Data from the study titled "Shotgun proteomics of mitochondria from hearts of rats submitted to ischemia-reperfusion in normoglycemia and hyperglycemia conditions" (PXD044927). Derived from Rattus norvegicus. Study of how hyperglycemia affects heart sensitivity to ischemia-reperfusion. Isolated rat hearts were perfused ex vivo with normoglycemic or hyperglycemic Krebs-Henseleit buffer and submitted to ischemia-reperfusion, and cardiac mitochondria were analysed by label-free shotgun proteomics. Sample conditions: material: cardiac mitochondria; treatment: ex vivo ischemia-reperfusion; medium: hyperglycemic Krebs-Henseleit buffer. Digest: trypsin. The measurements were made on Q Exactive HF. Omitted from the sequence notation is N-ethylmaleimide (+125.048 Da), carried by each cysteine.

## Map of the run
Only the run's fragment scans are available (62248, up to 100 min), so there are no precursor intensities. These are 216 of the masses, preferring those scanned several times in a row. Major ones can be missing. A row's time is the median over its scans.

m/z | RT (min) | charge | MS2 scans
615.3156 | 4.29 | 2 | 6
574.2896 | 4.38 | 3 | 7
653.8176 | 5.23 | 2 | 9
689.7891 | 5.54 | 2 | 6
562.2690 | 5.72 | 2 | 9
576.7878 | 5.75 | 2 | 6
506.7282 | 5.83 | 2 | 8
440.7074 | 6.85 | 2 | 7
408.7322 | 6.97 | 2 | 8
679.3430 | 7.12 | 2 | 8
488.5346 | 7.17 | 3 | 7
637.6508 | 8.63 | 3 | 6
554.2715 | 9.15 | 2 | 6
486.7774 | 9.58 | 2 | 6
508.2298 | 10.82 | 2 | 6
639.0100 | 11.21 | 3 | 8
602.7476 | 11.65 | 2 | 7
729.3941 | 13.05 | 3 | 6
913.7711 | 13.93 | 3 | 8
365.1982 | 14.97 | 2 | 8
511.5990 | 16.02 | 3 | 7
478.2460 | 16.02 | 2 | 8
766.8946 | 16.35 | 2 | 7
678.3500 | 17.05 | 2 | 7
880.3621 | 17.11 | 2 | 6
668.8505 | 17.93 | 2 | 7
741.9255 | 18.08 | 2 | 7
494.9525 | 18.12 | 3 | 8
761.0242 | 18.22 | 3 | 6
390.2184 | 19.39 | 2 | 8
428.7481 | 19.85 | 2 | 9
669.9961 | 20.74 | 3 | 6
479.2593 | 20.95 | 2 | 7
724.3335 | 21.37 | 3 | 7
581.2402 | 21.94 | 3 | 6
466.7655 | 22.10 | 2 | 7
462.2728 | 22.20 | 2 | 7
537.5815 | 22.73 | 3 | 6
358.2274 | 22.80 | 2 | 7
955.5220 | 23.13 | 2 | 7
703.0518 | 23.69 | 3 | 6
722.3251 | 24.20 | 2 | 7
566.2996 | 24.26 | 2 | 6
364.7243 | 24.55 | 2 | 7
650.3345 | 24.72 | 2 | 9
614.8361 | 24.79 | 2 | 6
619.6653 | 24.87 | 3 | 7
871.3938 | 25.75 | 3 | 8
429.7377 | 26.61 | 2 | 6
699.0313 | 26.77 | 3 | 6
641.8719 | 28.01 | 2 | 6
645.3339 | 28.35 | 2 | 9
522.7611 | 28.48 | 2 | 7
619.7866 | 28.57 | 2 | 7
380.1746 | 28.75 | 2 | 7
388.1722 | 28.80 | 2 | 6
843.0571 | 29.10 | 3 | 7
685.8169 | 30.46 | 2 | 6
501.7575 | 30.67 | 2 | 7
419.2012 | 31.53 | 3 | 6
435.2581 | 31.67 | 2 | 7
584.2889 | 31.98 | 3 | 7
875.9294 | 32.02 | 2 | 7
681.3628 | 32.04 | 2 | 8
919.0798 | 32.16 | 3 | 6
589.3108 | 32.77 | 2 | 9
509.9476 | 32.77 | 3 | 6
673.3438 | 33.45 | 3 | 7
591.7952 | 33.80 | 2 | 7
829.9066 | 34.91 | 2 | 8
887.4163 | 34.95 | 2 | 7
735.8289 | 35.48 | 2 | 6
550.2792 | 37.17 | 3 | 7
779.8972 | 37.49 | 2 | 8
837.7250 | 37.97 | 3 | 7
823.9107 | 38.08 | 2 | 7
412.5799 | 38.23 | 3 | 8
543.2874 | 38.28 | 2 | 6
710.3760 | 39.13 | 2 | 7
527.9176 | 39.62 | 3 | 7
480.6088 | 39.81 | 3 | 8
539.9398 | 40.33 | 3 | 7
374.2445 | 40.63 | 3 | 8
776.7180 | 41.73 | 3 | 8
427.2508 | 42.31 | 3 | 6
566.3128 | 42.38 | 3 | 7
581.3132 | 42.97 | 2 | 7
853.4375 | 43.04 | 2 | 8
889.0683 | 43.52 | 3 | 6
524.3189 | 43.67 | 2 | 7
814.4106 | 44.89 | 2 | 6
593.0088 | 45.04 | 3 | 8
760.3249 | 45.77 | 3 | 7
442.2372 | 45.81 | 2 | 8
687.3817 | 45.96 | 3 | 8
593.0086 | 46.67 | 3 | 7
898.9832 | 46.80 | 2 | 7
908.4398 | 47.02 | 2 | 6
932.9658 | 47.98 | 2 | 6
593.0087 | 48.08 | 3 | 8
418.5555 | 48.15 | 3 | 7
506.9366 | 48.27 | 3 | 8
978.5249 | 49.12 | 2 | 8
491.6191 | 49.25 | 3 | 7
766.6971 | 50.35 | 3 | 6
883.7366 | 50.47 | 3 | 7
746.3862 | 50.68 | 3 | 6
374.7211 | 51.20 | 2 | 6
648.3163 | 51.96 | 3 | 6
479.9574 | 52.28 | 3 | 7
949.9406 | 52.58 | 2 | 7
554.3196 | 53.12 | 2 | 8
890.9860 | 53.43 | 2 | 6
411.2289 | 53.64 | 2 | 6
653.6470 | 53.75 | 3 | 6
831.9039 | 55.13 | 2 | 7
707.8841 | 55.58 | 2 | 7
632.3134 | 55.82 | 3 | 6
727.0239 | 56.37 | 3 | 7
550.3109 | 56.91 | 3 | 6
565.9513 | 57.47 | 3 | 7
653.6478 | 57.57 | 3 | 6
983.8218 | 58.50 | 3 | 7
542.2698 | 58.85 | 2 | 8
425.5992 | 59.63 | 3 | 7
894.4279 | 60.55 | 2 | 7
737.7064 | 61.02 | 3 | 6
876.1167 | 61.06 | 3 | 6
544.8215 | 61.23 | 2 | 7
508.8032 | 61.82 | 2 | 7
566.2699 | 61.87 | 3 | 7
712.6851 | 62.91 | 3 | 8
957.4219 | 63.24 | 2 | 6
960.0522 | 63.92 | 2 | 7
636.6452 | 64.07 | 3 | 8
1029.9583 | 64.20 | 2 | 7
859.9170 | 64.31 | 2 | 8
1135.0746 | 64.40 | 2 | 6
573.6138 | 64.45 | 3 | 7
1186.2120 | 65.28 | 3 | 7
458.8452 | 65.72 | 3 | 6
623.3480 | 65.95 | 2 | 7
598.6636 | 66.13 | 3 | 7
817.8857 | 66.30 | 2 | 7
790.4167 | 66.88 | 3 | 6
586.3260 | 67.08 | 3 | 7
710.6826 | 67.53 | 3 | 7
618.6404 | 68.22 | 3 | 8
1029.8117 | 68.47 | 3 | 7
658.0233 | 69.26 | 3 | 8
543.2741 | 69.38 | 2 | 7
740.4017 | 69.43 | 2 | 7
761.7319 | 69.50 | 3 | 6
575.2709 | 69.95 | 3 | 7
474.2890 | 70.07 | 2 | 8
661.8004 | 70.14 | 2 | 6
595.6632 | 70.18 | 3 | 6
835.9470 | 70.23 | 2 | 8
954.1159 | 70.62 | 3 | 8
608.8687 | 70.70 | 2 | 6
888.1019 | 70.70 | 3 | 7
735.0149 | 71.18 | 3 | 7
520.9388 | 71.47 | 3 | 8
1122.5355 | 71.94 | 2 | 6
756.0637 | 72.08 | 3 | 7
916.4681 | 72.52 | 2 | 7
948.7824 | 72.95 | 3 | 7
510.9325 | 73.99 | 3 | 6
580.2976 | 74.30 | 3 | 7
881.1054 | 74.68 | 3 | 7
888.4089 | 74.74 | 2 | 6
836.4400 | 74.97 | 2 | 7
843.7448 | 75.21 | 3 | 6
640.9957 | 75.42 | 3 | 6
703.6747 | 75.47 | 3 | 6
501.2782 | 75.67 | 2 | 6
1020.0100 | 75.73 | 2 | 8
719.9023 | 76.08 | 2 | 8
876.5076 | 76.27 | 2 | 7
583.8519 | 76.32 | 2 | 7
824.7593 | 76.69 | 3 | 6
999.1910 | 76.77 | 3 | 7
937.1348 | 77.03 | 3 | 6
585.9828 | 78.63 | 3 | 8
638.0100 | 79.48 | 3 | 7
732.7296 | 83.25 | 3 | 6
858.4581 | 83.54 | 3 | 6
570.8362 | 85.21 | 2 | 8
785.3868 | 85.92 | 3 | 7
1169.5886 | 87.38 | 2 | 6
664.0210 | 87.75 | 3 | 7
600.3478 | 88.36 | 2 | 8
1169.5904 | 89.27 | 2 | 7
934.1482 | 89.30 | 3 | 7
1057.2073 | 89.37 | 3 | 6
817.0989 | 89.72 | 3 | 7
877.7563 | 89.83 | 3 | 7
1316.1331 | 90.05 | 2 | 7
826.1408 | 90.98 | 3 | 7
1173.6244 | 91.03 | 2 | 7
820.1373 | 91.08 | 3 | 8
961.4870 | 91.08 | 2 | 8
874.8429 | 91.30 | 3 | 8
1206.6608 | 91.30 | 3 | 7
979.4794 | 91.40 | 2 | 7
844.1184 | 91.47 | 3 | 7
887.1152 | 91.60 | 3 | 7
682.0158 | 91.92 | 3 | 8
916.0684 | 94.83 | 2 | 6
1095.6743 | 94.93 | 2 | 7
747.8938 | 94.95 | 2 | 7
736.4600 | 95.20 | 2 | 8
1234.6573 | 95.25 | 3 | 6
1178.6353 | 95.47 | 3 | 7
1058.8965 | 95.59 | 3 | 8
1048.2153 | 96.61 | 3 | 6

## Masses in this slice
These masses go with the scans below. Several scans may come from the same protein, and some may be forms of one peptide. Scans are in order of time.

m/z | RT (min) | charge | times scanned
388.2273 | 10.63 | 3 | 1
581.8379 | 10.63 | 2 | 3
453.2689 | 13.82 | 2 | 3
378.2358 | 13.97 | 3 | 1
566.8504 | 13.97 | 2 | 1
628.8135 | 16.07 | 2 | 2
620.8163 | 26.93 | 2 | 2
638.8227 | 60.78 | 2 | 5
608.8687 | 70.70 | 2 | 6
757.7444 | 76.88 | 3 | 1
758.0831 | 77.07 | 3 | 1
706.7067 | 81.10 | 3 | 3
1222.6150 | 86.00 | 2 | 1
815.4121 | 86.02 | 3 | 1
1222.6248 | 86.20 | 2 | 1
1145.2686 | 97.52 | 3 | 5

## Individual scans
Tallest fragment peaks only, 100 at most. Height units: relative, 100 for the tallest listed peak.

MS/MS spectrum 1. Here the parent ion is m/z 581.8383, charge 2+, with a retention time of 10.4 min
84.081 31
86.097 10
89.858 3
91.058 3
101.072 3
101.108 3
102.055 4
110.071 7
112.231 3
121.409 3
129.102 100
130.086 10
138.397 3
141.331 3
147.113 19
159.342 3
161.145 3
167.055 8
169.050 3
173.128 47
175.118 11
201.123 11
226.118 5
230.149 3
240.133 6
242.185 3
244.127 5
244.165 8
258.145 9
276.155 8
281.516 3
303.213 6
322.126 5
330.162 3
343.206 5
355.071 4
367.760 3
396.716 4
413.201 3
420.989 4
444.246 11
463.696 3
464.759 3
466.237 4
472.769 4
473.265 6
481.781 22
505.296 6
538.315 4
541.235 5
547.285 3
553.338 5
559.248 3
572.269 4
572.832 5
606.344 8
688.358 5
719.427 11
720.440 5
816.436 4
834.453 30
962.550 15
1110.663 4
Candidates:
1. SLKDITTKEK, very high
Protein: ATP synthase peripheral stalk subunit OSCP, mitochondrial (Atp5po, Q06647)
Annotated peaks: y1+ 147.11, y2+ 276.16, y4+ 505.30, y5+ 606.34, y6+ 719.43, y7+ 834.45, y8+ 962.55, y8++ 481.78, y9++ 538.32, b2+ 201.12, b4+ 444.25, y1-H2O+ 129.10, y1-NH3+ 130.09, y2-H2O+ 258.15, y7-H2O+ 816.44, y8-H2O++ 472.77, y8-NH3++ 473.27, a2+ 173.13, prec-H2O++ 572.83, internal TK 230.15, internal LK 242.19, internal KD 244.13, internal DIT 330.16, imm. K-NH3 84.08, imm. L/I 86.10, imm. K 101.11, imm. E 102.06

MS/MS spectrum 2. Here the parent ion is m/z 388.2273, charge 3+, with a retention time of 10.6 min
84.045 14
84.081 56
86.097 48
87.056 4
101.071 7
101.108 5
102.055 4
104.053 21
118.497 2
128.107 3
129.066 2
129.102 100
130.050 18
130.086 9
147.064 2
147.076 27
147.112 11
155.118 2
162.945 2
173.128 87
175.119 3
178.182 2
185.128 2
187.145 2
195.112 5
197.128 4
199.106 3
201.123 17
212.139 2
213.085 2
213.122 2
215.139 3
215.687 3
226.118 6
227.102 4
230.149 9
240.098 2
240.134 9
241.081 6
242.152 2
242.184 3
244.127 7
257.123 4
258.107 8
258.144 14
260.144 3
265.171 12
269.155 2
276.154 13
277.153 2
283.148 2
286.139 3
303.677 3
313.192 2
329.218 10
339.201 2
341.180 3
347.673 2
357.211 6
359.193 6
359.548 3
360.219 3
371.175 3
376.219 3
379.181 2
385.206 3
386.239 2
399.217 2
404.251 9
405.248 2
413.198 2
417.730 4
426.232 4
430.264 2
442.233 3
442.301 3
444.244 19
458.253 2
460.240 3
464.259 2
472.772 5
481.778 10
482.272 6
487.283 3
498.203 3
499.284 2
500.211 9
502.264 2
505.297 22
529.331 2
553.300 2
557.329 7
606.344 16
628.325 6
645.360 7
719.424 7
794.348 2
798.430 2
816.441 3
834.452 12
The same neutral mass as scan 1, in a different charge state and at about the same time. Recurring here: that scan's b4+, y1+, y2+, y4+, y5+, y6+, y7+ and y8++.
Candidates:
1. SLKDITTKEK, very high
Protein: ATP synthase peripheral stalk subunit OSCP, mitochondrial (Atp5po, Q06647)
Annotated peaks: y1+ 147.11, y2+ 276.15, y3+ 404.25, y4+ 505.30, y5+ 606.34, y5++ 303.68, y6+ 719.42, y6++ 360.22, y7+ 834.45, y7++ 417.73, y8++ 481.78, b2+ 201.12, b3+ 329.22, b4+ 444.24, b5+ 557.33, y1-H2O+ 129.10, y1-NH3+ 130.09, y2-H2O+ 258.14, y3-H2O+ 386.24, y4-H2O+ 487.28, y7-H2O+ 816.44, y8-H2O++ 472.77, b4-H2O+ 426.23, a2+ 173.13, a5+ 529.33, internal IT-CO 187.15, internal IT-H2O 197.13, internal TK-H2O 212.14, internal IT 215.14, internal TK 230.15, internal LK 242.18, internal KD 244.13, internal TKE-H2O 341.18, internal LKD 357.21, internal TKE 359.19, internal TTKE 460.24, imm. E-H2O 84.05, imm. K-NH3 84.08, imm. L/I 86.10, imm. K 101.11, imm. E 102.06

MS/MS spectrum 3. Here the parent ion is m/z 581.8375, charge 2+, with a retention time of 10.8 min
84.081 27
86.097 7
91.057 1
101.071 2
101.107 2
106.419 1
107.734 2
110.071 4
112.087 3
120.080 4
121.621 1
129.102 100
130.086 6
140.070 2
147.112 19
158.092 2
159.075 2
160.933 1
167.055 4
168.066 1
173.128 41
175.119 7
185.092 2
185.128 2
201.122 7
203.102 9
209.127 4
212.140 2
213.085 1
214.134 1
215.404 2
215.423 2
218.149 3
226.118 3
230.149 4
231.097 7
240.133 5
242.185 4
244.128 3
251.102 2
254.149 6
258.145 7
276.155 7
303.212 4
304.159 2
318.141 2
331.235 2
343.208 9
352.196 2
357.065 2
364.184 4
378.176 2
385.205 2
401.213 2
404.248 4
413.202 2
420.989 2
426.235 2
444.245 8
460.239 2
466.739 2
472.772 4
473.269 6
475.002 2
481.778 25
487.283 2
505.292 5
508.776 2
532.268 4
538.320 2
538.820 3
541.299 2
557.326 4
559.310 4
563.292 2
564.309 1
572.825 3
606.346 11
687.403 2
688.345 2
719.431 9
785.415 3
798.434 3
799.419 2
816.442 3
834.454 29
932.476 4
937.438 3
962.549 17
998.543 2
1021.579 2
The same neutral mass as scan 2, in a different charge state and at about the same time. Recurring here: scan 2's y1+, y2+, y3+, y4+, y5+, y6+, y7+ and y8++.
Candidates:
1. SLKDITTKEK, very high
Protein: ATP synthase peripheral stalk subunit OSCP, mitochondrial (Atp5po, Q06647)
Annotated peaks: y1+ 147.11, y2+ 276.16, y3+ 404.25, y4+ 505.29, y5+ 606.35, y6+ 719.43, y7+ 834.45, y8+ 962.55, y8++ 481.78, y9++ 538.32, b2+ 201.12, b4+ 444.25, b5+ 557.33, b9++ 508.78, y1-H2O+ 129.10, y1-NH3+ 130.09, y2-H2O+ 258.15, y4-H2O+ 487.28, y7-H2O+ 816.44, y8-H2O++ 472.77, y8-NH3++ 473.27, b4-H2O+ 426.24, b9-H2O+ 998.54, a2+ 173.13, prec-H2O++ 572.83, internal TT-H2O 185.09, internal TT 203.10, internal TK-H2O 212.14, internal TK 230.15, internal LK 242.19, internal KD 244.13, internal TTKE 460.24, imm. K-NH3 84.08, imm. L/I 86.10, imm. K 101.11, y9++ isotope 538.82

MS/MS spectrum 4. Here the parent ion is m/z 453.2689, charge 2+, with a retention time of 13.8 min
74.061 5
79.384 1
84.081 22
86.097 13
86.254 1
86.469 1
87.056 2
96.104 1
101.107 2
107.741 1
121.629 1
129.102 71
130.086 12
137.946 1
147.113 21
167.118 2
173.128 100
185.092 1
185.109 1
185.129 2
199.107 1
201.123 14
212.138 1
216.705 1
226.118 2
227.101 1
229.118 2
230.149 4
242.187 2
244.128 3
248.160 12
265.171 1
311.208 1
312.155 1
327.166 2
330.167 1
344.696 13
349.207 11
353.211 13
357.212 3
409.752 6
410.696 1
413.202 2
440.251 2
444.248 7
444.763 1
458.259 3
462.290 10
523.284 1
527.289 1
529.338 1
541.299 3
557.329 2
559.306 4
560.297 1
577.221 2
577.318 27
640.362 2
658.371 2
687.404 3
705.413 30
Compared with scan 2, the neutral mass is about 257.14 Da lighter. Recurring here: that scan's b2+, b4+, b5+ and y1+. Moved by the same mass, divided by the ion's charge: that scan's y4+ to 248.16 (y2+ here), y5+ to 349.21 (y3+ here), y6+ to 462.29 (y4+ here), y7+ to 577.32 (y5+ here), y8++ to 353.21 (y6++ here).
Candidates:
1. SLKDITTK, very high
Protein: ATP synthase peripheral stalk subunit OSCP, mitochondrial (Atp5po, Q06647)
Annotated peaks: y1+ 147.11, y2+ 248.16, y3+ 349.21, y4+ 462.29, y5+ 577.32, y6+ 705.41, y6++ 353.21, y7++ 409.75, b2+ 201.12, b4+ 444.25, b5+ 557.33, b6+ 658.37, y1-H2O+ 129.10, y1-NH3+ 130.09, y2-H2O+ 230.15, y5-H2O+ 559.31, y5-NH3+ 560.30, y6-H2O+ 687.40, y6-NH3++ 344.70, b3-H2O+ 311.21, b6-H2O+ 640.36, a2+ 173.13, a5+ 529.34, internal DI 229.12, internal LK 242.19, internal KD 244.13, internal DIT-H2O 312.16, internal DIT 330.17, internal LKD 357.21, internal KDIT 458.26, imm. T 74.06, imm. K-NH3 84.08, imm. L/I 86.10, imm. K 101.11

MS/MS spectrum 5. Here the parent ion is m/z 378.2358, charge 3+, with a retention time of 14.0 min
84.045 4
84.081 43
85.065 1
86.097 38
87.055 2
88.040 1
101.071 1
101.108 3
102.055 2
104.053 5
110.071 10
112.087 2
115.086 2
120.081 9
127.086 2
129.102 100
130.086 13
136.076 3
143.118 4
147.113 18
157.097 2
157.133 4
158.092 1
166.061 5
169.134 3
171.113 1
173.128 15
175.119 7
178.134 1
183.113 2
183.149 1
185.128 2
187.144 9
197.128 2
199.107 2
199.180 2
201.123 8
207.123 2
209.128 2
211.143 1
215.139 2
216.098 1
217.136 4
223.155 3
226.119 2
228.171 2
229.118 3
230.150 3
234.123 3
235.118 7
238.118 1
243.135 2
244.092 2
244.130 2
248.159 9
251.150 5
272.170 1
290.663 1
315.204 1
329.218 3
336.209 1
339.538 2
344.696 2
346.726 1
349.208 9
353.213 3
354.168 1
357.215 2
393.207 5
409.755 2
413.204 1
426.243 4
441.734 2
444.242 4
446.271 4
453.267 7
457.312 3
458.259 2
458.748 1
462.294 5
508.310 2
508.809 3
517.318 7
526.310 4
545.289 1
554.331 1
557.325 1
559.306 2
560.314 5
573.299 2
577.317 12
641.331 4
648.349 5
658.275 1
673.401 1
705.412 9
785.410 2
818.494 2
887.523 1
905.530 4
Against scan 4, this peptide measures about 227.16 Da heavier. Shared peaks include that scan's y1+, y2+, y3+, y4+, y5+, y6+, y6++ and y7++.
Candidates:
1. VKSLKDITTK, very high
Protein: ATP synthase peripheral stalk subunit OSCP, mitochondrial (Atp5po, Q06647)
Annotated peaks: y1+ 147.11, y2+ 248.16, y3+ 349.21, y4+ 462.29, y5+ 577.32, y6+ 705.41, y6++ 353.21, y7+ 818.49, y7++ 409.76, y8+ 905.53, y8++ 453.27, y9++ 517.32, b2+ 228.17, b3+ 315.20, b6++ 336.21, y1-H2O+ 129.10, y1-NH3+ 130.09, y2-H2O+ 230.15, y5-H2O+ 559.31, y6-NH3++ 344.70, y8-H2O+ 887.52, y9-H2O++ 508.31, y9-NH3++ 508.81, b2-NH3+ 211.14, internal KSL 329.22, internal LKD 357.22, internal SLKD 444.24, internal KSLK 457.31, internal KDIT 458.26, imm. K-NH3 84.08, imm. L/I 86.10, imm. D 88.04, imm. K 101.11

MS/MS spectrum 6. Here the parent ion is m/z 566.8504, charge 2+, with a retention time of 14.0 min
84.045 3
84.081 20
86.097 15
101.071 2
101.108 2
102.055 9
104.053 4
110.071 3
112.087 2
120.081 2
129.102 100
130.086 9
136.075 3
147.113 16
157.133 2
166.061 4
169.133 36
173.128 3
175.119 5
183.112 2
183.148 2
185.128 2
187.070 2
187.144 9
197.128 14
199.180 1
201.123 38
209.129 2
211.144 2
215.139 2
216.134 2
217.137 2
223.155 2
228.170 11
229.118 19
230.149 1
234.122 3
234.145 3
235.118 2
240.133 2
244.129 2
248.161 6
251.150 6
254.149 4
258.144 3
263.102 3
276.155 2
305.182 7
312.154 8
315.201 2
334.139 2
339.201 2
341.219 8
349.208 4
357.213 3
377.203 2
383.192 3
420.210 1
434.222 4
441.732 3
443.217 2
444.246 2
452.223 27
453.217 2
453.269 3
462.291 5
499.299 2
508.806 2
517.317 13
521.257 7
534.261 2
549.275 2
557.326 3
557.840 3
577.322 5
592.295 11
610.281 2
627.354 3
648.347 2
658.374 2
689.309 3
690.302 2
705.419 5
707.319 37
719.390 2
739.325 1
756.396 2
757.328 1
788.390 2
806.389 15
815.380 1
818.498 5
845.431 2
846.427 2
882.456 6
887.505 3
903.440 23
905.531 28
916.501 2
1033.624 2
The same neutral mass as scan 5, at another charge and at about the same time. The peaks in common include scan 5's y3+, y4+, y5+, y6+, y7+, y8+, y8++ and y9++.
Candidates:
1. VKSLKDITTK, very high
Protein: ATP synthase peripheral stalk subunit OSCP, mitochondrial (Atp5po, Q06647)
Annotated peaks: y1+ 147.11, y2+ 248.16, y3+ 349.21, y4+ 462.29, y5+ 577.32, y6+ 705.42, y7+ 818.50, y8+ 905.53, y8++ 453.27, y9+ 1033.62, y9++ 517.32, b2+ 228.17, b3+ 315.20, y1-H2O+ 129.10, y1-NH3+ 130.09, y2-H2O+ 230.15, y9-NH3++ 508.81, b2-NH3+ 211.14, prec-H2O++ 557.84, internal LKD 357.21, internal SLKD 444.25, imm. K-NH3 84.08, imm. L/I 86.10, imm. K 101.11
Apparently also in the isolation window: VEPVDASGTEK [z=2] - b2+ 229.12, y2+ 276.16, y3+ 377.20, y4+ 434.22, y5+ 521.26, y6+ 592.30, y7+ 707.32, y8+ 806.39, y9+ 903.44

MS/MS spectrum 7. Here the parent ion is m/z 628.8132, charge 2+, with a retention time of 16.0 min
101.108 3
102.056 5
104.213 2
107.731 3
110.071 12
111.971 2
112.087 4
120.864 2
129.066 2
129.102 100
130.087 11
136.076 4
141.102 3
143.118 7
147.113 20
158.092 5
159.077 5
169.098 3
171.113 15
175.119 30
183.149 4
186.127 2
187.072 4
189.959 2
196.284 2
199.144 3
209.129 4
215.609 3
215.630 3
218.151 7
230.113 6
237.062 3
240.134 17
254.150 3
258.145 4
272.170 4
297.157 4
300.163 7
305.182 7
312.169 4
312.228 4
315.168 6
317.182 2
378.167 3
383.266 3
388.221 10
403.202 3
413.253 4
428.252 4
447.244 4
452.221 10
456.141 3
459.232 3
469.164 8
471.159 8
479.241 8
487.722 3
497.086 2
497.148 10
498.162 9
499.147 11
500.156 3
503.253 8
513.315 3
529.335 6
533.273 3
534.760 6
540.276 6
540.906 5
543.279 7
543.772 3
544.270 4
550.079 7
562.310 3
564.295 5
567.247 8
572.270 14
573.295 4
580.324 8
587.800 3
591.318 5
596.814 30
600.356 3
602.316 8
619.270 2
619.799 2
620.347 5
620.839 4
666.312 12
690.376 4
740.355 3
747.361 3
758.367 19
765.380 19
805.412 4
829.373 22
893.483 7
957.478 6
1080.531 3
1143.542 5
Candidates:
1. IGEKYVDM(ox)SAK, very high
Protein: ATP synthase peripheral stalk subunit OSCP, mitochondrial (Atp5po, Q06647)
Annotated peaks: y1+ 147.11, y2+ 218.15, y3+ 305.18, y4+ 452.22, y5+ 567.25, y6+ 666.31, y7+ 829.37, y8+ 957.48, y8++ 479.24, y10+ 1143.54, y10++ 572.27, b2+ 171.11, b4+ 428.25, b5+ 591.32, b6+ 690.38, b7+ 805.41, b7++ 403.20, y1-H2O+ 129.10, y1-NH3+ 130.09, y4-CH4SO+ 388.22, y6-CH4SO+ 602.32, y7-CH4SO+ 765.38, y8-CH4SO++ 447.24, y9-H2O++ 534.76, y10-CH4SO++ 540.28, b5-H2O+ 573.30, a2+ 143.12, prec-CH4SO++ 596.81, prec-H2O++ 619.80, internal GEK-H2O 297.16, internal GEK 315.17, internal YVD 378.17, imm. K 101.11, imm. E 102.06, imm. Y 136.08

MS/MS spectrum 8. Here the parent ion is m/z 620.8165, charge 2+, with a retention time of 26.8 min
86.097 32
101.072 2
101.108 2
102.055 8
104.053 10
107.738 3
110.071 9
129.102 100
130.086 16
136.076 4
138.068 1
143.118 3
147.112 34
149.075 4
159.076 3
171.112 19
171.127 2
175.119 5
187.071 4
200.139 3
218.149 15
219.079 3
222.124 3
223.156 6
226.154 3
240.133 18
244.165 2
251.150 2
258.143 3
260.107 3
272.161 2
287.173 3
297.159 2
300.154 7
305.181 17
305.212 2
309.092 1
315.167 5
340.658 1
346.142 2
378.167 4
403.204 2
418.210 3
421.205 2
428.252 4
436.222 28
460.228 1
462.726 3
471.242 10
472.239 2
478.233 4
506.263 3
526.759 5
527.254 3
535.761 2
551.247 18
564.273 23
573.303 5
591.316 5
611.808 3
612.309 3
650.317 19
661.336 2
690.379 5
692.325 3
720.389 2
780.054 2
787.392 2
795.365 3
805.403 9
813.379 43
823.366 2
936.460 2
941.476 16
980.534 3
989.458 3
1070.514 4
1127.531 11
Relative to scan 7, the neutral mass is about 15.99 Da lighter. Shared peaks include scan 7's b4+, b5+, b6+, b7+, b7++, y1+, y2+ and y3+. Shifted by that mass: that scan's y4+ to 436.22, y5+ to 551.25, y6+ to 650.32, y7+ to 813.38, y8+ to 941.48.
Candidates:
1. IGEKYVDMSAK, very high
Protein: ATP synthase peripheral stalk subunit OSCP, mitochondrial (Atp5po, Q06647)
Annotated peaks: y1+ 147.11, y2+ 218.15, y3+ 305.18, y4+ 436.22, y5+ 551.25, y6+ 650.32, y7+ 813.38, y8+ 941.48, y8++ 471.24, y9+ 1070.51, y9++ 535.76, y10+ 1127.53, y10++ 564.27, b2+ 171.11, b3+ 300.15, b4+ 428.25, b5+ 591.32, b6+ 690.38, b7+ 805.40, b7++ 403.20, y1-H2O+ 129.10, y1-NH3+ 130.09, y2-H2O+ 200.14, y3-H2O+ 287.17, y4-H2O+ 418.21, y7-H2O+ 795.37, y8-NH3++ 462.73, y9-H2O++ 526.76, y9-NH3++ 527.25, b5-H2O+ 573.30, b7-H2O+ 787.39, a2+ 143.12, a3+ 272.16, prec-H2O++ 611.81, internal SA 159.08, internal GE 187.07, internal MS 219.08, internal EK-H2O 240.13, internal EK 258.14, internal GEK 315.17, internal VDM 346.14, internal YVD 378.17, internal EKY 421.21, imm. L/I 86.10, imm. K 101.11, imm. E 102.06, imm. M 104.05, imm. Y 136.08, prec-H2O++ isotope 612.31

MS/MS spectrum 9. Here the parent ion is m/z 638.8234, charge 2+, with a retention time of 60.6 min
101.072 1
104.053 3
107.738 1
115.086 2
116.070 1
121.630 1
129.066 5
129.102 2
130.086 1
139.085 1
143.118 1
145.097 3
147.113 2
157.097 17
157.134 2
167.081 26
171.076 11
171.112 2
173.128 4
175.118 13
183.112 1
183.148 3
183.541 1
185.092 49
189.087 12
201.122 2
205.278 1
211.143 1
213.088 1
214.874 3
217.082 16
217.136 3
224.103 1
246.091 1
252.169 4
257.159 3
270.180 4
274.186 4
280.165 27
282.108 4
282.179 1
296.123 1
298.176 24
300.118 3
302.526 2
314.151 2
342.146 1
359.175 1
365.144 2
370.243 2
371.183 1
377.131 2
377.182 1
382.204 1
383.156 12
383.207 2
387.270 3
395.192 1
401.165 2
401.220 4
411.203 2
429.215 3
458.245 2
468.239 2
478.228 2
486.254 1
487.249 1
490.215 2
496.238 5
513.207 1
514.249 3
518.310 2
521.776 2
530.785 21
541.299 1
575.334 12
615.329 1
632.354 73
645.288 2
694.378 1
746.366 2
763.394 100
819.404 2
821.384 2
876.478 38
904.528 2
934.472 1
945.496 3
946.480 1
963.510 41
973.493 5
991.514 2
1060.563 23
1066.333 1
Candidates:
1. TDPSIMGGMIVR, very high
Protein: ATP synthase peripheral stalk subunit OSCP, mitochondrial (Atp5po, Q06647)
Annotated peaks: y1+ 175.12, y2+ 274.19, y3+ 387.27, y4+ 518.31, y5+ 575.33, y6+ 632.35, y7+ 763.39, y7++ 382.20, y8+ 876.48, y9+ 963.51, y10+ 1060.56, y10++ 530.79, b2+ 217.08, b4+ 401.17, b5+ 514.25, b6+ 645.29, y2-NH3+ 257.16, y3-NH3+ 370.24, y6-NH3+ 615.33, y7-NH3+ 746.37, y9-H2O+ 945.50, y9-NH3+ 946.48, y10-H2O++ 521.78, b3-H2O+ 296.12, b4-H2O+ 383.16, b5-H2O+ 496.24, a2+ 189.09, a5+ 486.25, internal PS-CO 157.10, internal PS-H2O 167.08, internal SI-CO 173.13, internal SI-H2O 183.11, internal PS 185.09, internal SI 201.12, internal DP 213.09, internal MGG 246.09, internal PSI-H2O 280.17, internal DPS-H2O 282.11, internal PSI 298.18, internal DPS 300.12, internal IMGG 359.18, internal MGGM 377.13, internal GMIV 401.22, internal PSIM 429.22, imm. M 104.05

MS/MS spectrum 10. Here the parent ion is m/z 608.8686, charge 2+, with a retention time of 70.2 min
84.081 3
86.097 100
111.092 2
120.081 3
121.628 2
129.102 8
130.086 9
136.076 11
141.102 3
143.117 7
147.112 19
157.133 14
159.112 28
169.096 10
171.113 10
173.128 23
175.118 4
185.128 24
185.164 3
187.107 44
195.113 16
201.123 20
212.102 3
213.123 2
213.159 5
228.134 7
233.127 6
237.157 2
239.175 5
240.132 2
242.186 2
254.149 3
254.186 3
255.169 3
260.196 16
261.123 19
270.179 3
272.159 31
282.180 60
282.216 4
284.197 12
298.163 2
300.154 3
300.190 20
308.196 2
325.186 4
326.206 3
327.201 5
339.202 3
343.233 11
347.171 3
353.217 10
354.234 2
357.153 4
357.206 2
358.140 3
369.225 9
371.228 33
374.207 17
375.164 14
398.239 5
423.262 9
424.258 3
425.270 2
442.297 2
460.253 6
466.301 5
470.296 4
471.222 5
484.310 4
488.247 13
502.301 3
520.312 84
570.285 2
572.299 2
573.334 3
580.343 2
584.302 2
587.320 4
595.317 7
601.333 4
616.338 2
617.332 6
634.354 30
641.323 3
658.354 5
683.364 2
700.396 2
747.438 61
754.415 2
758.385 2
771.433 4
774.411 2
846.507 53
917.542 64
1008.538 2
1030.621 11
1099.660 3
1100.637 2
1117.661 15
Candidates:
1. VSLAVLNPYIK, very high
Protein: ATP synthase peripheral stalk subunit OSCP, mitochondrial (Atp5po, Q06647)
Annotated peaks: y1+ 147.11, y2+ 260.20, y3+ 423.26, y4+ 520.31, y5+ 634.35, y6+ 747.44, y7+ 846.51, y8+ 917.54, y9+ 1030.62, y10+ 1117.66, b2+ 187.11, b3+ 300.19, b4+ 371.23, b5+ 470.30, y1-H2O+ 129.10, y1-NH3+ 130.09, y2-H2O+ 242.19, y4-H2O+ 502.30, y5-NH3+ 617.33, y10-NH3+ 1100.64, b2-H2O+ 169.10, b3-H2O+ 282.18, b4-H2O+ 353.22, a2+ 159.11, a4+ 343.23, a5+ 442.30, internal AV-CO 143.12, internal LA-CO 157.13, internal AV 171.11, internal SL-CO 173.13, internal LA 185.13, internal VL-CO 185.16, internal SL 201.12, internal NP 212.10, internal VL 213.16, internal LN 228.13, internal PY-CO 233.13, internal SLA-H2O 254.15, internal PY 261.12, internal SLA 272.16, internal LAV 284.20, internal LNP 325.19, internal VLN 327.20, internal PYI 374.21, internal NPY 375.16, internal AVLN 398.24, internal LNPY 488.25, imm. K-NH3 84.08, imm. L/I 86.10, imm. Y 136.08

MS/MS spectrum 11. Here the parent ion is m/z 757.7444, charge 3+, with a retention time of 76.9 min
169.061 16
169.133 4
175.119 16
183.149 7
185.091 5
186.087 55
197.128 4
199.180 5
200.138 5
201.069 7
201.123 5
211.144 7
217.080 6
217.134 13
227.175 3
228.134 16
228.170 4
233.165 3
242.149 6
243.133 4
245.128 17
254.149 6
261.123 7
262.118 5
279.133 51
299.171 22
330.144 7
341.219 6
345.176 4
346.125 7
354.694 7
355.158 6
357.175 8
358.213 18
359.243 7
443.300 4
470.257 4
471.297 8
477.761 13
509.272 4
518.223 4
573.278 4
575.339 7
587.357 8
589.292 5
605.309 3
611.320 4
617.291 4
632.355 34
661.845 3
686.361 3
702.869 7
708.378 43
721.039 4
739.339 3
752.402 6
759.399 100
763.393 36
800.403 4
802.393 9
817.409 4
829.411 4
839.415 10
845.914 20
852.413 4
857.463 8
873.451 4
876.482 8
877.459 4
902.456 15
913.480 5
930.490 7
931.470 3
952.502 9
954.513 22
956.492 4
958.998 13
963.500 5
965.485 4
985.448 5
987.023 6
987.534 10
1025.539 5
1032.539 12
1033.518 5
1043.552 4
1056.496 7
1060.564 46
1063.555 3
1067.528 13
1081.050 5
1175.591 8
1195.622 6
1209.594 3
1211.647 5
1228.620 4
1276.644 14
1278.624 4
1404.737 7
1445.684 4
Compared with scan 9, the neutral mass is about 994.58 Da heavier. Shared peaks include scan 9's y1+, y5+, y6+, y7+, y8+, y9+ and y10+.
Candidates:
1. GQILNLEVKTDPSIMGGMIVR, very high
Protein: ATP synthase peripheral stalk subunit OSCP, mitochondrial (Atp5po, Q06647)
Annotated peaks: y1+ 175.12, y5+ 575.34, y6+ 632.36, y7+ 763.39, y8+ 876.48, y9+ 963.50, y10+ 1060.56, y11+ 1175.59, y12+ 1276.64, y13+ 1404.74, y13++ 702.87, y14++ 752.40, y17++ 930.49, y18++ 987.02, b2+ 186.09, b3+ 299.17, b17++ 877.46, b2-NH3+ 169.06, b5-NH3+ 509.27, internal ILN 341.22, internal KTD 345.18, internal NLE 357.18, internal LNLE 470.26
Apparently also in the isolation window: IPFLLSGTSYKDLMPHDLAR [z=3] - b2+ 211.14, b3+ 358.21, b4+ 471.30, y6+ 708.38, y7+ 839.42, y8+ 952.50, y9+ 1067.53, y10+ 1195.62

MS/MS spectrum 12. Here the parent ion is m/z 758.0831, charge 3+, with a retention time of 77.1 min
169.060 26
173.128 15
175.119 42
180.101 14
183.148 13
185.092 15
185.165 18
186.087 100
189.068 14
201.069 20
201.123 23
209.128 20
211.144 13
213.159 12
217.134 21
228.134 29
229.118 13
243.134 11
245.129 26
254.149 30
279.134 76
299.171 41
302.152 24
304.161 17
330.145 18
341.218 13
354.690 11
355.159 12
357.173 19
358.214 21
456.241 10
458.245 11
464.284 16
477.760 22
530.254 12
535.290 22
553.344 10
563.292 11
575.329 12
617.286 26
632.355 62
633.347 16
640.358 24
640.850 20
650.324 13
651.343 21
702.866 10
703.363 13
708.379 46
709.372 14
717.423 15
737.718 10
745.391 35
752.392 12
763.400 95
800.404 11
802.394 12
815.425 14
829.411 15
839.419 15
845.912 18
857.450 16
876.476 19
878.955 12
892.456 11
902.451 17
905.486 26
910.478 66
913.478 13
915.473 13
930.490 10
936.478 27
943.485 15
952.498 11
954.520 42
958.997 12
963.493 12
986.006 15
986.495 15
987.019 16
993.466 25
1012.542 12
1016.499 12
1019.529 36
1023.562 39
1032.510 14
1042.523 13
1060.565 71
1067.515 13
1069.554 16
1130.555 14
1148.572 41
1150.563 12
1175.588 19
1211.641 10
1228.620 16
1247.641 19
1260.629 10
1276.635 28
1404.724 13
Candidates:
1. GQILNLEVKTDPSIMGGMIVR isolated at M+1, very high
Protein: ATP synthase peripheral stalk subunit OSCP, mitochondrial (Atp5po, Q06647)
Annotated peaks: y1+ 175.12, y5+ 575.33, y6+ 632.36, y7+ 763.40, y8+ 876.48, y9+ 963.49, y10+ 1060.57, y11+ 1175.59, y12+ 1276.64, y13+ 1404.72, y13++ 702.87, y14++ 752.39, y17++ 930.49, y18++ 987.02, b2+ 186.09, b3+ 299.17, b11+ 1211.64, b2-NH3+ 169.06, internal IMG 302.15, internal ILN 341.22, internal NLE 357.17, internal NLEV 456.24, y13++ isotope 703.36

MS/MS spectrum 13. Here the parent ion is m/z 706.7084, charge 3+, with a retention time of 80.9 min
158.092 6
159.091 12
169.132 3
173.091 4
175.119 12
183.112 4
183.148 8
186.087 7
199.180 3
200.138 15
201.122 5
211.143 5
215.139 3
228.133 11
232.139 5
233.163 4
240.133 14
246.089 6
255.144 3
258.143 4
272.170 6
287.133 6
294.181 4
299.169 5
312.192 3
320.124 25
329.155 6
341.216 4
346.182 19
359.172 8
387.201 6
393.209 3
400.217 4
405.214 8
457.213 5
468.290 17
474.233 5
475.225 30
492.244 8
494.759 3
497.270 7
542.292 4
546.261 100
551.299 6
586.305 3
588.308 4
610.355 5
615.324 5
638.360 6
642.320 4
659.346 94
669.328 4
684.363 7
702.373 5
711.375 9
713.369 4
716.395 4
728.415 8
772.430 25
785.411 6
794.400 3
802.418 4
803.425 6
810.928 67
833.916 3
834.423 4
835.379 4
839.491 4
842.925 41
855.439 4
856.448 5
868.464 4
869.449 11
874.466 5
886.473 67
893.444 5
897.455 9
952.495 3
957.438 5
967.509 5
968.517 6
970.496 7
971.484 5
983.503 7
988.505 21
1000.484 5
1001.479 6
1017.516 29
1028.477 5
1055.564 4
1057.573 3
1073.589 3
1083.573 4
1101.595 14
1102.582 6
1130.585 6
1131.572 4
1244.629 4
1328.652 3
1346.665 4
Candidates:
1. EKFSPLTANLMNLLAENGR, very high
Protein: ATP synthase peripheral stalk subunit OSCP, mitochondrial (Atp5po, Q06647)
Annotated peaks: y1+ 175.12, y2+ 232.14, y3+ 346.18, y4+ 475.23, y5+ 546.26, y6+ 659.35, y7+ 772.43, y8+ 886.47, y9+ 1017.52, y10+ 1130.59, y11+ 1244.63, b2+ 258.14, b3+ 405.21, b4+ 492.24, b6+ 702.37, b7+ 803.43, b8+ 874.47, b9+ 988.51, b9++ 494.76, b10+ 1101.60, b10++ 551.30, b12+ 1346.67, y1-NH3+ 158.09, y3-NH3+ 329.16, y4-H2O+ 457.21, y6-NH3+ 642.32, y8-H2O+ 868.46, y8-NH3+ 869.45, y9-NH3+ 1000.48, b2-H2O+ 240.13, b3-H2O+ 387.20, b4-H2O+ 474.23, b6-H2O+ 684.36, b7-H2O+ 785.41, b7-H2O++ 393.21, b8-H2O+ 856.45, b9-H2O+ 970.50, b9-NH3+ 971.48, b10-H2O+ 1083.57, b10-H2O++ 542.29, b12-H2O+ 1328.65, internal TA 173.09, internal PL-CO 183.15, internal AN 186.09, internal NL-CO 200.14, internal PL 211.14, internal LT 215.14, internal NL 228.13, internal MN 246.09, internal TAN 287.13, internal PLT-H2O 294.18, internal ANL 299.17, internal PLT 312.19, internal NLL 341.22, internal NLM 359.17, internal LTAN 400.22, internal PLTAN 497.27, internal PLTANL 610.36, y9-NH3+ isotope 1001.48
Apparently also in the isolation window: KNQLLLEFSFWNEPVPR [z=3] - y2+ 272.17, y4+ 468.29, y6+ 711.38, b7+ 839.49, y7+ 897.46, b9+ 1073.59

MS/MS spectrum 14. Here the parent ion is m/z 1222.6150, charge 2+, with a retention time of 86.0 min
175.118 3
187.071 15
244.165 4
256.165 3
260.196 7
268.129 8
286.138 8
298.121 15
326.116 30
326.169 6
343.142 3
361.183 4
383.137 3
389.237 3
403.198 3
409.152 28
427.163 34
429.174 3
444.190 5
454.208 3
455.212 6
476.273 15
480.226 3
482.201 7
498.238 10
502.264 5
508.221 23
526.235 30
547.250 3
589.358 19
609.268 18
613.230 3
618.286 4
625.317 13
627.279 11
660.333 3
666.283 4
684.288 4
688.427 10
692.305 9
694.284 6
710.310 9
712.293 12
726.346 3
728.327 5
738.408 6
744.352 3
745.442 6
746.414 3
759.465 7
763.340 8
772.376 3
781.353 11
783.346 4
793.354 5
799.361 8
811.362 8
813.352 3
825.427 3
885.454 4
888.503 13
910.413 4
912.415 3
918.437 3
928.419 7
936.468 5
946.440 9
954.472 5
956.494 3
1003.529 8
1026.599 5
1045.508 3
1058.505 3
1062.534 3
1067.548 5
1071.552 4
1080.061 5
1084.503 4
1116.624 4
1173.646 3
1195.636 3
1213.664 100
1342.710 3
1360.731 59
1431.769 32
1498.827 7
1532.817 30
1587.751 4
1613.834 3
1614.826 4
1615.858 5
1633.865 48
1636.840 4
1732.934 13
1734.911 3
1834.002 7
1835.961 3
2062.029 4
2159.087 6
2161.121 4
Candidates:
1. GEVPCTVTTAFPLDEAVLSELK, very high
Protein: ATP synthase peripheral stalk subunit OSCP, mitochondrial (Atp5po, Q06647)
Annotated peaks: y2+ 260.20, y3+ 389.24, y4+ 476.27, y5+ 589.36, y6+ 688.43, y7+ 759.47, y8+ 888.50, y9+ 1003.53, y10+ 1116.62, y11+ 1213.66, y12+ 1360.73, y13+ 1431.77, y14+ 1532.82, y15+ 1633.87, y16+ 1732.93, y17+ 1834.00, y18+ 2062.03, y19+ 2159.09, y19++ 1080.06, b2+ 187.07, b3+ 286.14, b6+ 712.29, b7+ 811.36, b8+ 912.42, b10+ 1084.50, y11-H2O+ 1195.64, y12-H2O+ 1342.71, y15-H2O+ 1615.86, y19-NH3++ 1071.55, b3-H2O+ 268.13, b6-H2O+ 694.28, b7-H2O+ 793.35, internal PC-CO 298.12, internal PC 326.12, internal EVP 326.17, internal PCT-H2O 409.15, internal PCT 427.16, internal PLDE 455.21, internal VPCT 526.24, internal PLDEAV 625.32, internal PCTVT 627.28, internal PCTVTT 728.33
Apparently also in the isolation window: IAAFADAAVDPIDFPLAPAYAVPK [z=2] - y2+ 244.17, b3+ 256.17, b7+ 660.33, y10+ 1026.60, y14+ 1498.83

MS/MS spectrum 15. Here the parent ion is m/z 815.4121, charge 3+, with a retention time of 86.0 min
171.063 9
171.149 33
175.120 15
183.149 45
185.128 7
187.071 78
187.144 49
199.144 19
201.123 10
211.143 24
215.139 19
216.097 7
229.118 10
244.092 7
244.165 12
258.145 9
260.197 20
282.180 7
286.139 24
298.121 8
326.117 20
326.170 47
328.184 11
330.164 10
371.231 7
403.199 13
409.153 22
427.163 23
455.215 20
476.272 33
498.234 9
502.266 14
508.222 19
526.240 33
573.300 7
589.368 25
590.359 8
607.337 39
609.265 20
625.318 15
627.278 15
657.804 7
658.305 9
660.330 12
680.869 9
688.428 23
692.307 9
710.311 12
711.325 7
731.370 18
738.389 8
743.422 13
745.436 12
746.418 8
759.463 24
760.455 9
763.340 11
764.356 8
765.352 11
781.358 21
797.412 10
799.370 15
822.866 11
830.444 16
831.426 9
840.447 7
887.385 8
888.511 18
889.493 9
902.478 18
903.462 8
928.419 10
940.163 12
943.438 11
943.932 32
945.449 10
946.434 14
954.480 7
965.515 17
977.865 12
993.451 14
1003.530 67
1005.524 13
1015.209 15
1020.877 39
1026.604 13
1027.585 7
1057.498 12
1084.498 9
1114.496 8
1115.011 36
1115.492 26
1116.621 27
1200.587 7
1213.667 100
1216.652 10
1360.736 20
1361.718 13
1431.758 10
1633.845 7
The same neutral mass as scan 14, at another charge and at about the same time. Recurring here: scan 14's y6+, y7+, y8+, y9+, y10+, y11+, y12+ and y13+.
Candidates:
1. GEVPCTVTTAFPLDEAVLSELK, very high
Protein: ATP synthase peripheral stalk subunit OSCP, mitochondrial (Atp5po, Q06647)
Annotated peaks: y2+ 260.20, y4+ 476.27, y6+ 688.43, y7+ 759.46, y8+ 888.51, y9+ 1003.53, y9++ 502.27, y10+ 1116.62, y11+ 1213.67, y11++ 607.34, y12+ 1360.74, y12++ 680.87, y13+ 1431.76, b2+ 187.07, b3+ 286.14, b10+ 1084.50, y3-H2O+ 371.23, a3+ 258.15, internal EVP 326.17, internal LSE 330.16, internal PCT-H2O 409.15, internal PCT 427.16, internal PLDE 455.22, internal PLDEAV 625.32, internal PCTVT 627.28
Apparently also in the isolation window: IAAFADAAVDPIDFPLAPAYAVPK [z=3] - b2+ 185.13, y2+ 244.17, b7+ 660.33, b8+ 731.37, b9+ 830.44, y10+ 1026.60

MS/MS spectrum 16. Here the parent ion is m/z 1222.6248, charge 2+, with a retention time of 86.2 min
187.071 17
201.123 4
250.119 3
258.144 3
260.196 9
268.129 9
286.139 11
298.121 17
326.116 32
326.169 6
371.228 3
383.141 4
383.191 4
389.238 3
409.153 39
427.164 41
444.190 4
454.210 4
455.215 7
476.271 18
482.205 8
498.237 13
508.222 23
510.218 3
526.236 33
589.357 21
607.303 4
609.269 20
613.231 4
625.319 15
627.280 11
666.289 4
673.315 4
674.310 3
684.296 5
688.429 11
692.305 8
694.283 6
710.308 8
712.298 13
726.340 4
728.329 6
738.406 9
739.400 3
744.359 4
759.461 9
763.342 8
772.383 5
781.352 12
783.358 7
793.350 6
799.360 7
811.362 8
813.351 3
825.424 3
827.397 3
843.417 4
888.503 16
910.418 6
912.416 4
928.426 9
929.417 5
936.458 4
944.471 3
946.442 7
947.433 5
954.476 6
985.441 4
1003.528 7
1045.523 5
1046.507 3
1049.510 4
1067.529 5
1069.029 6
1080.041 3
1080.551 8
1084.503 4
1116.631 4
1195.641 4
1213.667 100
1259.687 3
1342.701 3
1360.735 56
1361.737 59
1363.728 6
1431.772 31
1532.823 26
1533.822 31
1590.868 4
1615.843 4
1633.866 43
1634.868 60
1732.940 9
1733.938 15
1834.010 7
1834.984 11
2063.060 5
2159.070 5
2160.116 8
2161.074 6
Same precursor as scan 14 and at about the same time. Shared peaks include that scan's y12+, y13+, y14+, y15+, y16+, y17+, y19+ and y19++.
Candidates:
1. GEVPCTVTTAFPLDEAVLSELK, high
Protein: ATP synthase peripheral stalk subunit OSCP, mitochondrial (Atp5po, Q06647)
Annotated peaks: y2+ 260.20, y3+ 389.24, y4+ 476.27, y5+ 589.36, y6+ 688.43, y7+ 759.46, y8+ 888.50, y9+ 1003.53, y10+ 1116.63, y11+ 1213.67, y12+ 1360.74, y13+ 1431.77, y14+ 1532.82, y15+ 1633.87, y16+ 1732.94, y17+ 1834.01, y19+ 2159.07, y19++ 1080.04, b2+ 187.07, b3+ 286.14, b4+ 383.19, b6+ 712.30, b7+ 811.36, b8+ 912.42, b10+ 1084.50, y3-H2O+ 371.23, y11-H2O+ 1195.64, y15-H2O+ 1615.84, b3-H2O+ 268.13, b6-H2O+ 694.28, b7-H2O+ 793.35, a3+ 258.14, internal TV 201.12, internal PC-CO 298.12, internal PC 326.12, internal EVP 326.17, internal PCT-H2O 409.15, internal PCT 427.16, internal PLDE 455.22, internal VPCT 526.24, internal PLDEAV 625.32, internal PCTVT 627.28, internal PCTVTT 728.33, y19++ isotope 1080.55, y12+ isotope 1361.74, y14+ isotope 1533.82, y15+ isotope 1634.87, y16+ isotope 1733.94

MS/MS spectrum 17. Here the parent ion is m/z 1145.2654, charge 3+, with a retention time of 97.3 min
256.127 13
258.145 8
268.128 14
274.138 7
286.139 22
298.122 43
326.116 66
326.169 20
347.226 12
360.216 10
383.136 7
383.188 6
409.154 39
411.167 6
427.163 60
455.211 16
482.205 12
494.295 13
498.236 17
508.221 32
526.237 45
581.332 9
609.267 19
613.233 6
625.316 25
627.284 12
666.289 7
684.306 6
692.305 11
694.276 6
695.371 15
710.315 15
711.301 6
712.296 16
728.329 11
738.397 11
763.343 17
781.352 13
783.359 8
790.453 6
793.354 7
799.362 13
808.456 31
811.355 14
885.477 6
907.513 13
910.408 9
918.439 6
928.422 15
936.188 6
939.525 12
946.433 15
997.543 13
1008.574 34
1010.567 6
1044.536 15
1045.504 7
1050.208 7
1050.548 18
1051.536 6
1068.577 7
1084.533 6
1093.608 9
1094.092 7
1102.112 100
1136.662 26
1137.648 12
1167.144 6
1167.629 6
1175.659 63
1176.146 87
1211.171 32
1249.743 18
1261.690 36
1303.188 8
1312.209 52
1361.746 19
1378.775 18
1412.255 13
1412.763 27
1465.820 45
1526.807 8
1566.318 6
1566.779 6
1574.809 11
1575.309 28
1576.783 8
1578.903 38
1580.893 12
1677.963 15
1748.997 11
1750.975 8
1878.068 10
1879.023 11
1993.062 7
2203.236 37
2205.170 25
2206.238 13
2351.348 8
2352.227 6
Compared with scan 16, the neutral mass is about 989.54 Da heavier. The peaks in common include that scan's b3+, b4+, b6+ and b7+. Shifted by that mass: scan 16's y2+ to 1249.74 (y11+ here), y3+ to 1378.78 (y12+ here), y4+ to 1465.82 (y13+ here), y5+ to 1578.90 (y14+ here), y6+ to 1677.96 (y15+ here).
Candidates:
1. GEVPCTVTTAFPLDEAVLSELKTVLNSFLSK, very high
Protein: ATP synthase peripheral stalk subunit OSCP, mitochondrial (Atp5po, Q06647)
Annotated peaks: y3+ 347.23, y4+ 494.30, y5+ 581.33, y6+ 695.37, y7+ 808.46, y8+ 907.51, y9+ 1008.57, y10+ 1136.66, y11+ 1249.74, y12+ 1378.78, y13+ 1465.82, y14+ 1578.90, y15+ 1677.96, y16+ 1749.00, y17+ 1878.07, y17++ 939.53, y18+ 1993.06, y20+ 2203.24, y20++ 1102.11, y21++ 1175.66, y22++ 1211.17, y23++ 1261.69, y24++ 1312.21, y25++ 1361.75, y26++ 1412.26, y28++ 1574.81, b3+ 286.14, b4+ 383.19, b6+ 712.30, b7+ 811.36, y7-H2O+ 790.45, y20-NH3++ 1093.61, y21-NH3++ 1167.14, y24-H2O++ 1303.19, y28-NH3++ 1566.32, b3-H2O+ 268.13, b6-H2O+ 694.28, b7-H2O+ 793.35, a3+ 258.15, internal TTA-H2O 256.13, internal TTA 274.14, internal PC-CO 298.12, internal PC 326.12, internal EVP 326.17, internal PCT-H2O 409.15, internal PCT 427.16, internal PLDE 455.21, internal PLDEAV 625.32, internal PCTVTT 728.33, y26++ isotope 1412.76, y28++ isotope 1575.31

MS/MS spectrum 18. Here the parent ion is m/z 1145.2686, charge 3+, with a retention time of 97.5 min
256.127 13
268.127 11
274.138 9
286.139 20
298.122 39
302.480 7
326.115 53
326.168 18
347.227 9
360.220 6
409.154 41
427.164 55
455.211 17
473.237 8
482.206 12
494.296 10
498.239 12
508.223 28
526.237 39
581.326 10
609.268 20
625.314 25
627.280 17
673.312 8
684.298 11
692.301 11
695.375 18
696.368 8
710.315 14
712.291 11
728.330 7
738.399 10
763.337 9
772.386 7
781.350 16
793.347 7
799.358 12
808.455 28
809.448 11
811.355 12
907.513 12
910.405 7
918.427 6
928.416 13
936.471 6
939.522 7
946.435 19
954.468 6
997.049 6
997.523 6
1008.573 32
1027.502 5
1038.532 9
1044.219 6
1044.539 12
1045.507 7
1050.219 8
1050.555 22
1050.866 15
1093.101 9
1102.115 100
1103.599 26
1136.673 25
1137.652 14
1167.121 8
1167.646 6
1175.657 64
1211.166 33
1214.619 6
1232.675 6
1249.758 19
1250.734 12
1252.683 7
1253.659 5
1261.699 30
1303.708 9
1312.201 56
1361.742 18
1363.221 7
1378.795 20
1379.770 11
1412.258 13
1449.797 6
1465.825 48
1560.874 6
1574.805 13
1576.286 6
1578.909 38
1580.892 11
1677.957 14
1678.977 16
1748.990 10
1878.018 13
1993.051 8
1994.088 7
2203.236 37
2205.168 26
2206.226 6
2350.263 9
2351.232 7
Same precursor as scan 17 and at about the same time. The peaks in common include scan 17's y20++, y21++, y22++, y23++, y24++, y25++, y26++ and y28++.
Candidates:
1. GEVPCTVTTAFPLDEAVLSELKTVLNSFLSK, very high
Protein: ATP synthase peripheral stalk subunit OSCP, mitochondrial (Atp5po, Q06647)
Annotated peaks: y3+ 347.23, y4+ 494.30, y5+ 581.33, y6+ 695.38, y7+ 808.46, y8+ 907.51, y9+ 1008.57, y10+ 1136.67, y11+ 1249.76, y12+ 1378.80, y13+ 1465.83, y14+ 1578.91, y15+ 1677.96, y16+ 1748.99, y17++ 939.52, y18+ 1993.05, y18++ 997.05, y20+ 2203.24, y20++ 1102.12, y21+ 2350.26, y21++ 1175.66, y22++ 1211.17, y23++ 1261.70, y24++ 1312.20, y25++ 1361.74, y26++ 1412.26, y28++ 1574.81, y28+++ 1050.22, b3+ 286.14, b6+ 712.29, b7+ 811.36, y14-H2O+ 1560.87, y20-H2O++ 1093.10, y21-NH3++ 1167.12, y23-H2O++ 1252.68, y24-NH3++ 1303.71, b3-H2O+ 268.13, b7-H2O+ 793.35, a6+ 684.30, internal TTA-H2O 256.13, internal TTA 274.14, internal PC-CO 298.12, internal PC 326.12, internal EVP 326.17, internal PCT-H2O 409.15, internal PCT 427.16, internal PLDE 455.21, internal FPLD 473.24, internal PLDEAV 625.31, internal PCTVT 627.28, internal PCTVTT 728.33, y28+++ isotope 1050.56

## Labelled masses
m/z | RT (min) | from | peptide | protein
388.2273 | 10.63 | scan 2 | SLKDITTKEK | Atp5po
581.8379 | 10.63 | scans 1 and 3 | SLKDITTKEK | Atp5po
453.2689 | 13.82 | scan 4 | SLKDITTK | Atp5po
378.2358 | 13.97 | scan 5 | VKSLKDITTK | Atp5po
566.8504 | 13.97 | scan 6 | VKSLKDITTK | Atp5po
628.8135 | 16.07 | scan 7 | IGEKYVDM(ox)SAK | Atp5po
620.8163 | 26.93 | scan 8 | IGEKYVDMSAK | Atp5po
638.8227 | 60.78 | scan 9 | TDPSIMGGMIVR | Atp5po
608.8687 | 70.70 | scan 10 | VSLAVLNPYIK | Atp5po
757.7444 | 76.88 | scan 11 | GQILNLEVKTDPSIMGGMIVR | Atp5po
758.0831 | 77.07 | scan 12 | GQILNLEVKTDPSIMGGMIVR isolated at M+1 | Atp5po
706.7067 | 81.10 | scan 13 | EKFSPLTANLMNLLAENGR | Atp5po
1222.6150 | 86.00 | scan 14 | GEVPCTVTTAFPLDEAVLSELK | Atp5po
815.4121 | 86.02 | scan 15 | GEVPCTVTTAFPLDEAVLSELK | Atp5po
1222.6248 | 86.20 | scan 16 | GEVPCTVTTAFPLDEAVLSELK | Atp5po
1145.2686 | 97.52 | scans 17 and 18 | GEVPCTVTTAFPLDEAVLSELKTVLNSFLSK | Atp5po

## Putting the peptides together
- Scans 1, 2, 3, 4, 5, 6, 7, 8, 9, 10, 11, 12, 13, 14, 15, 16, 17 and 18: 10 peptides of ATP synthase peripheral stalk subunit OSCP, mitochondrial (Atp5po, Q06647). These scans cover residues 74-84, 89-117 and 137-199 of its 213 residues.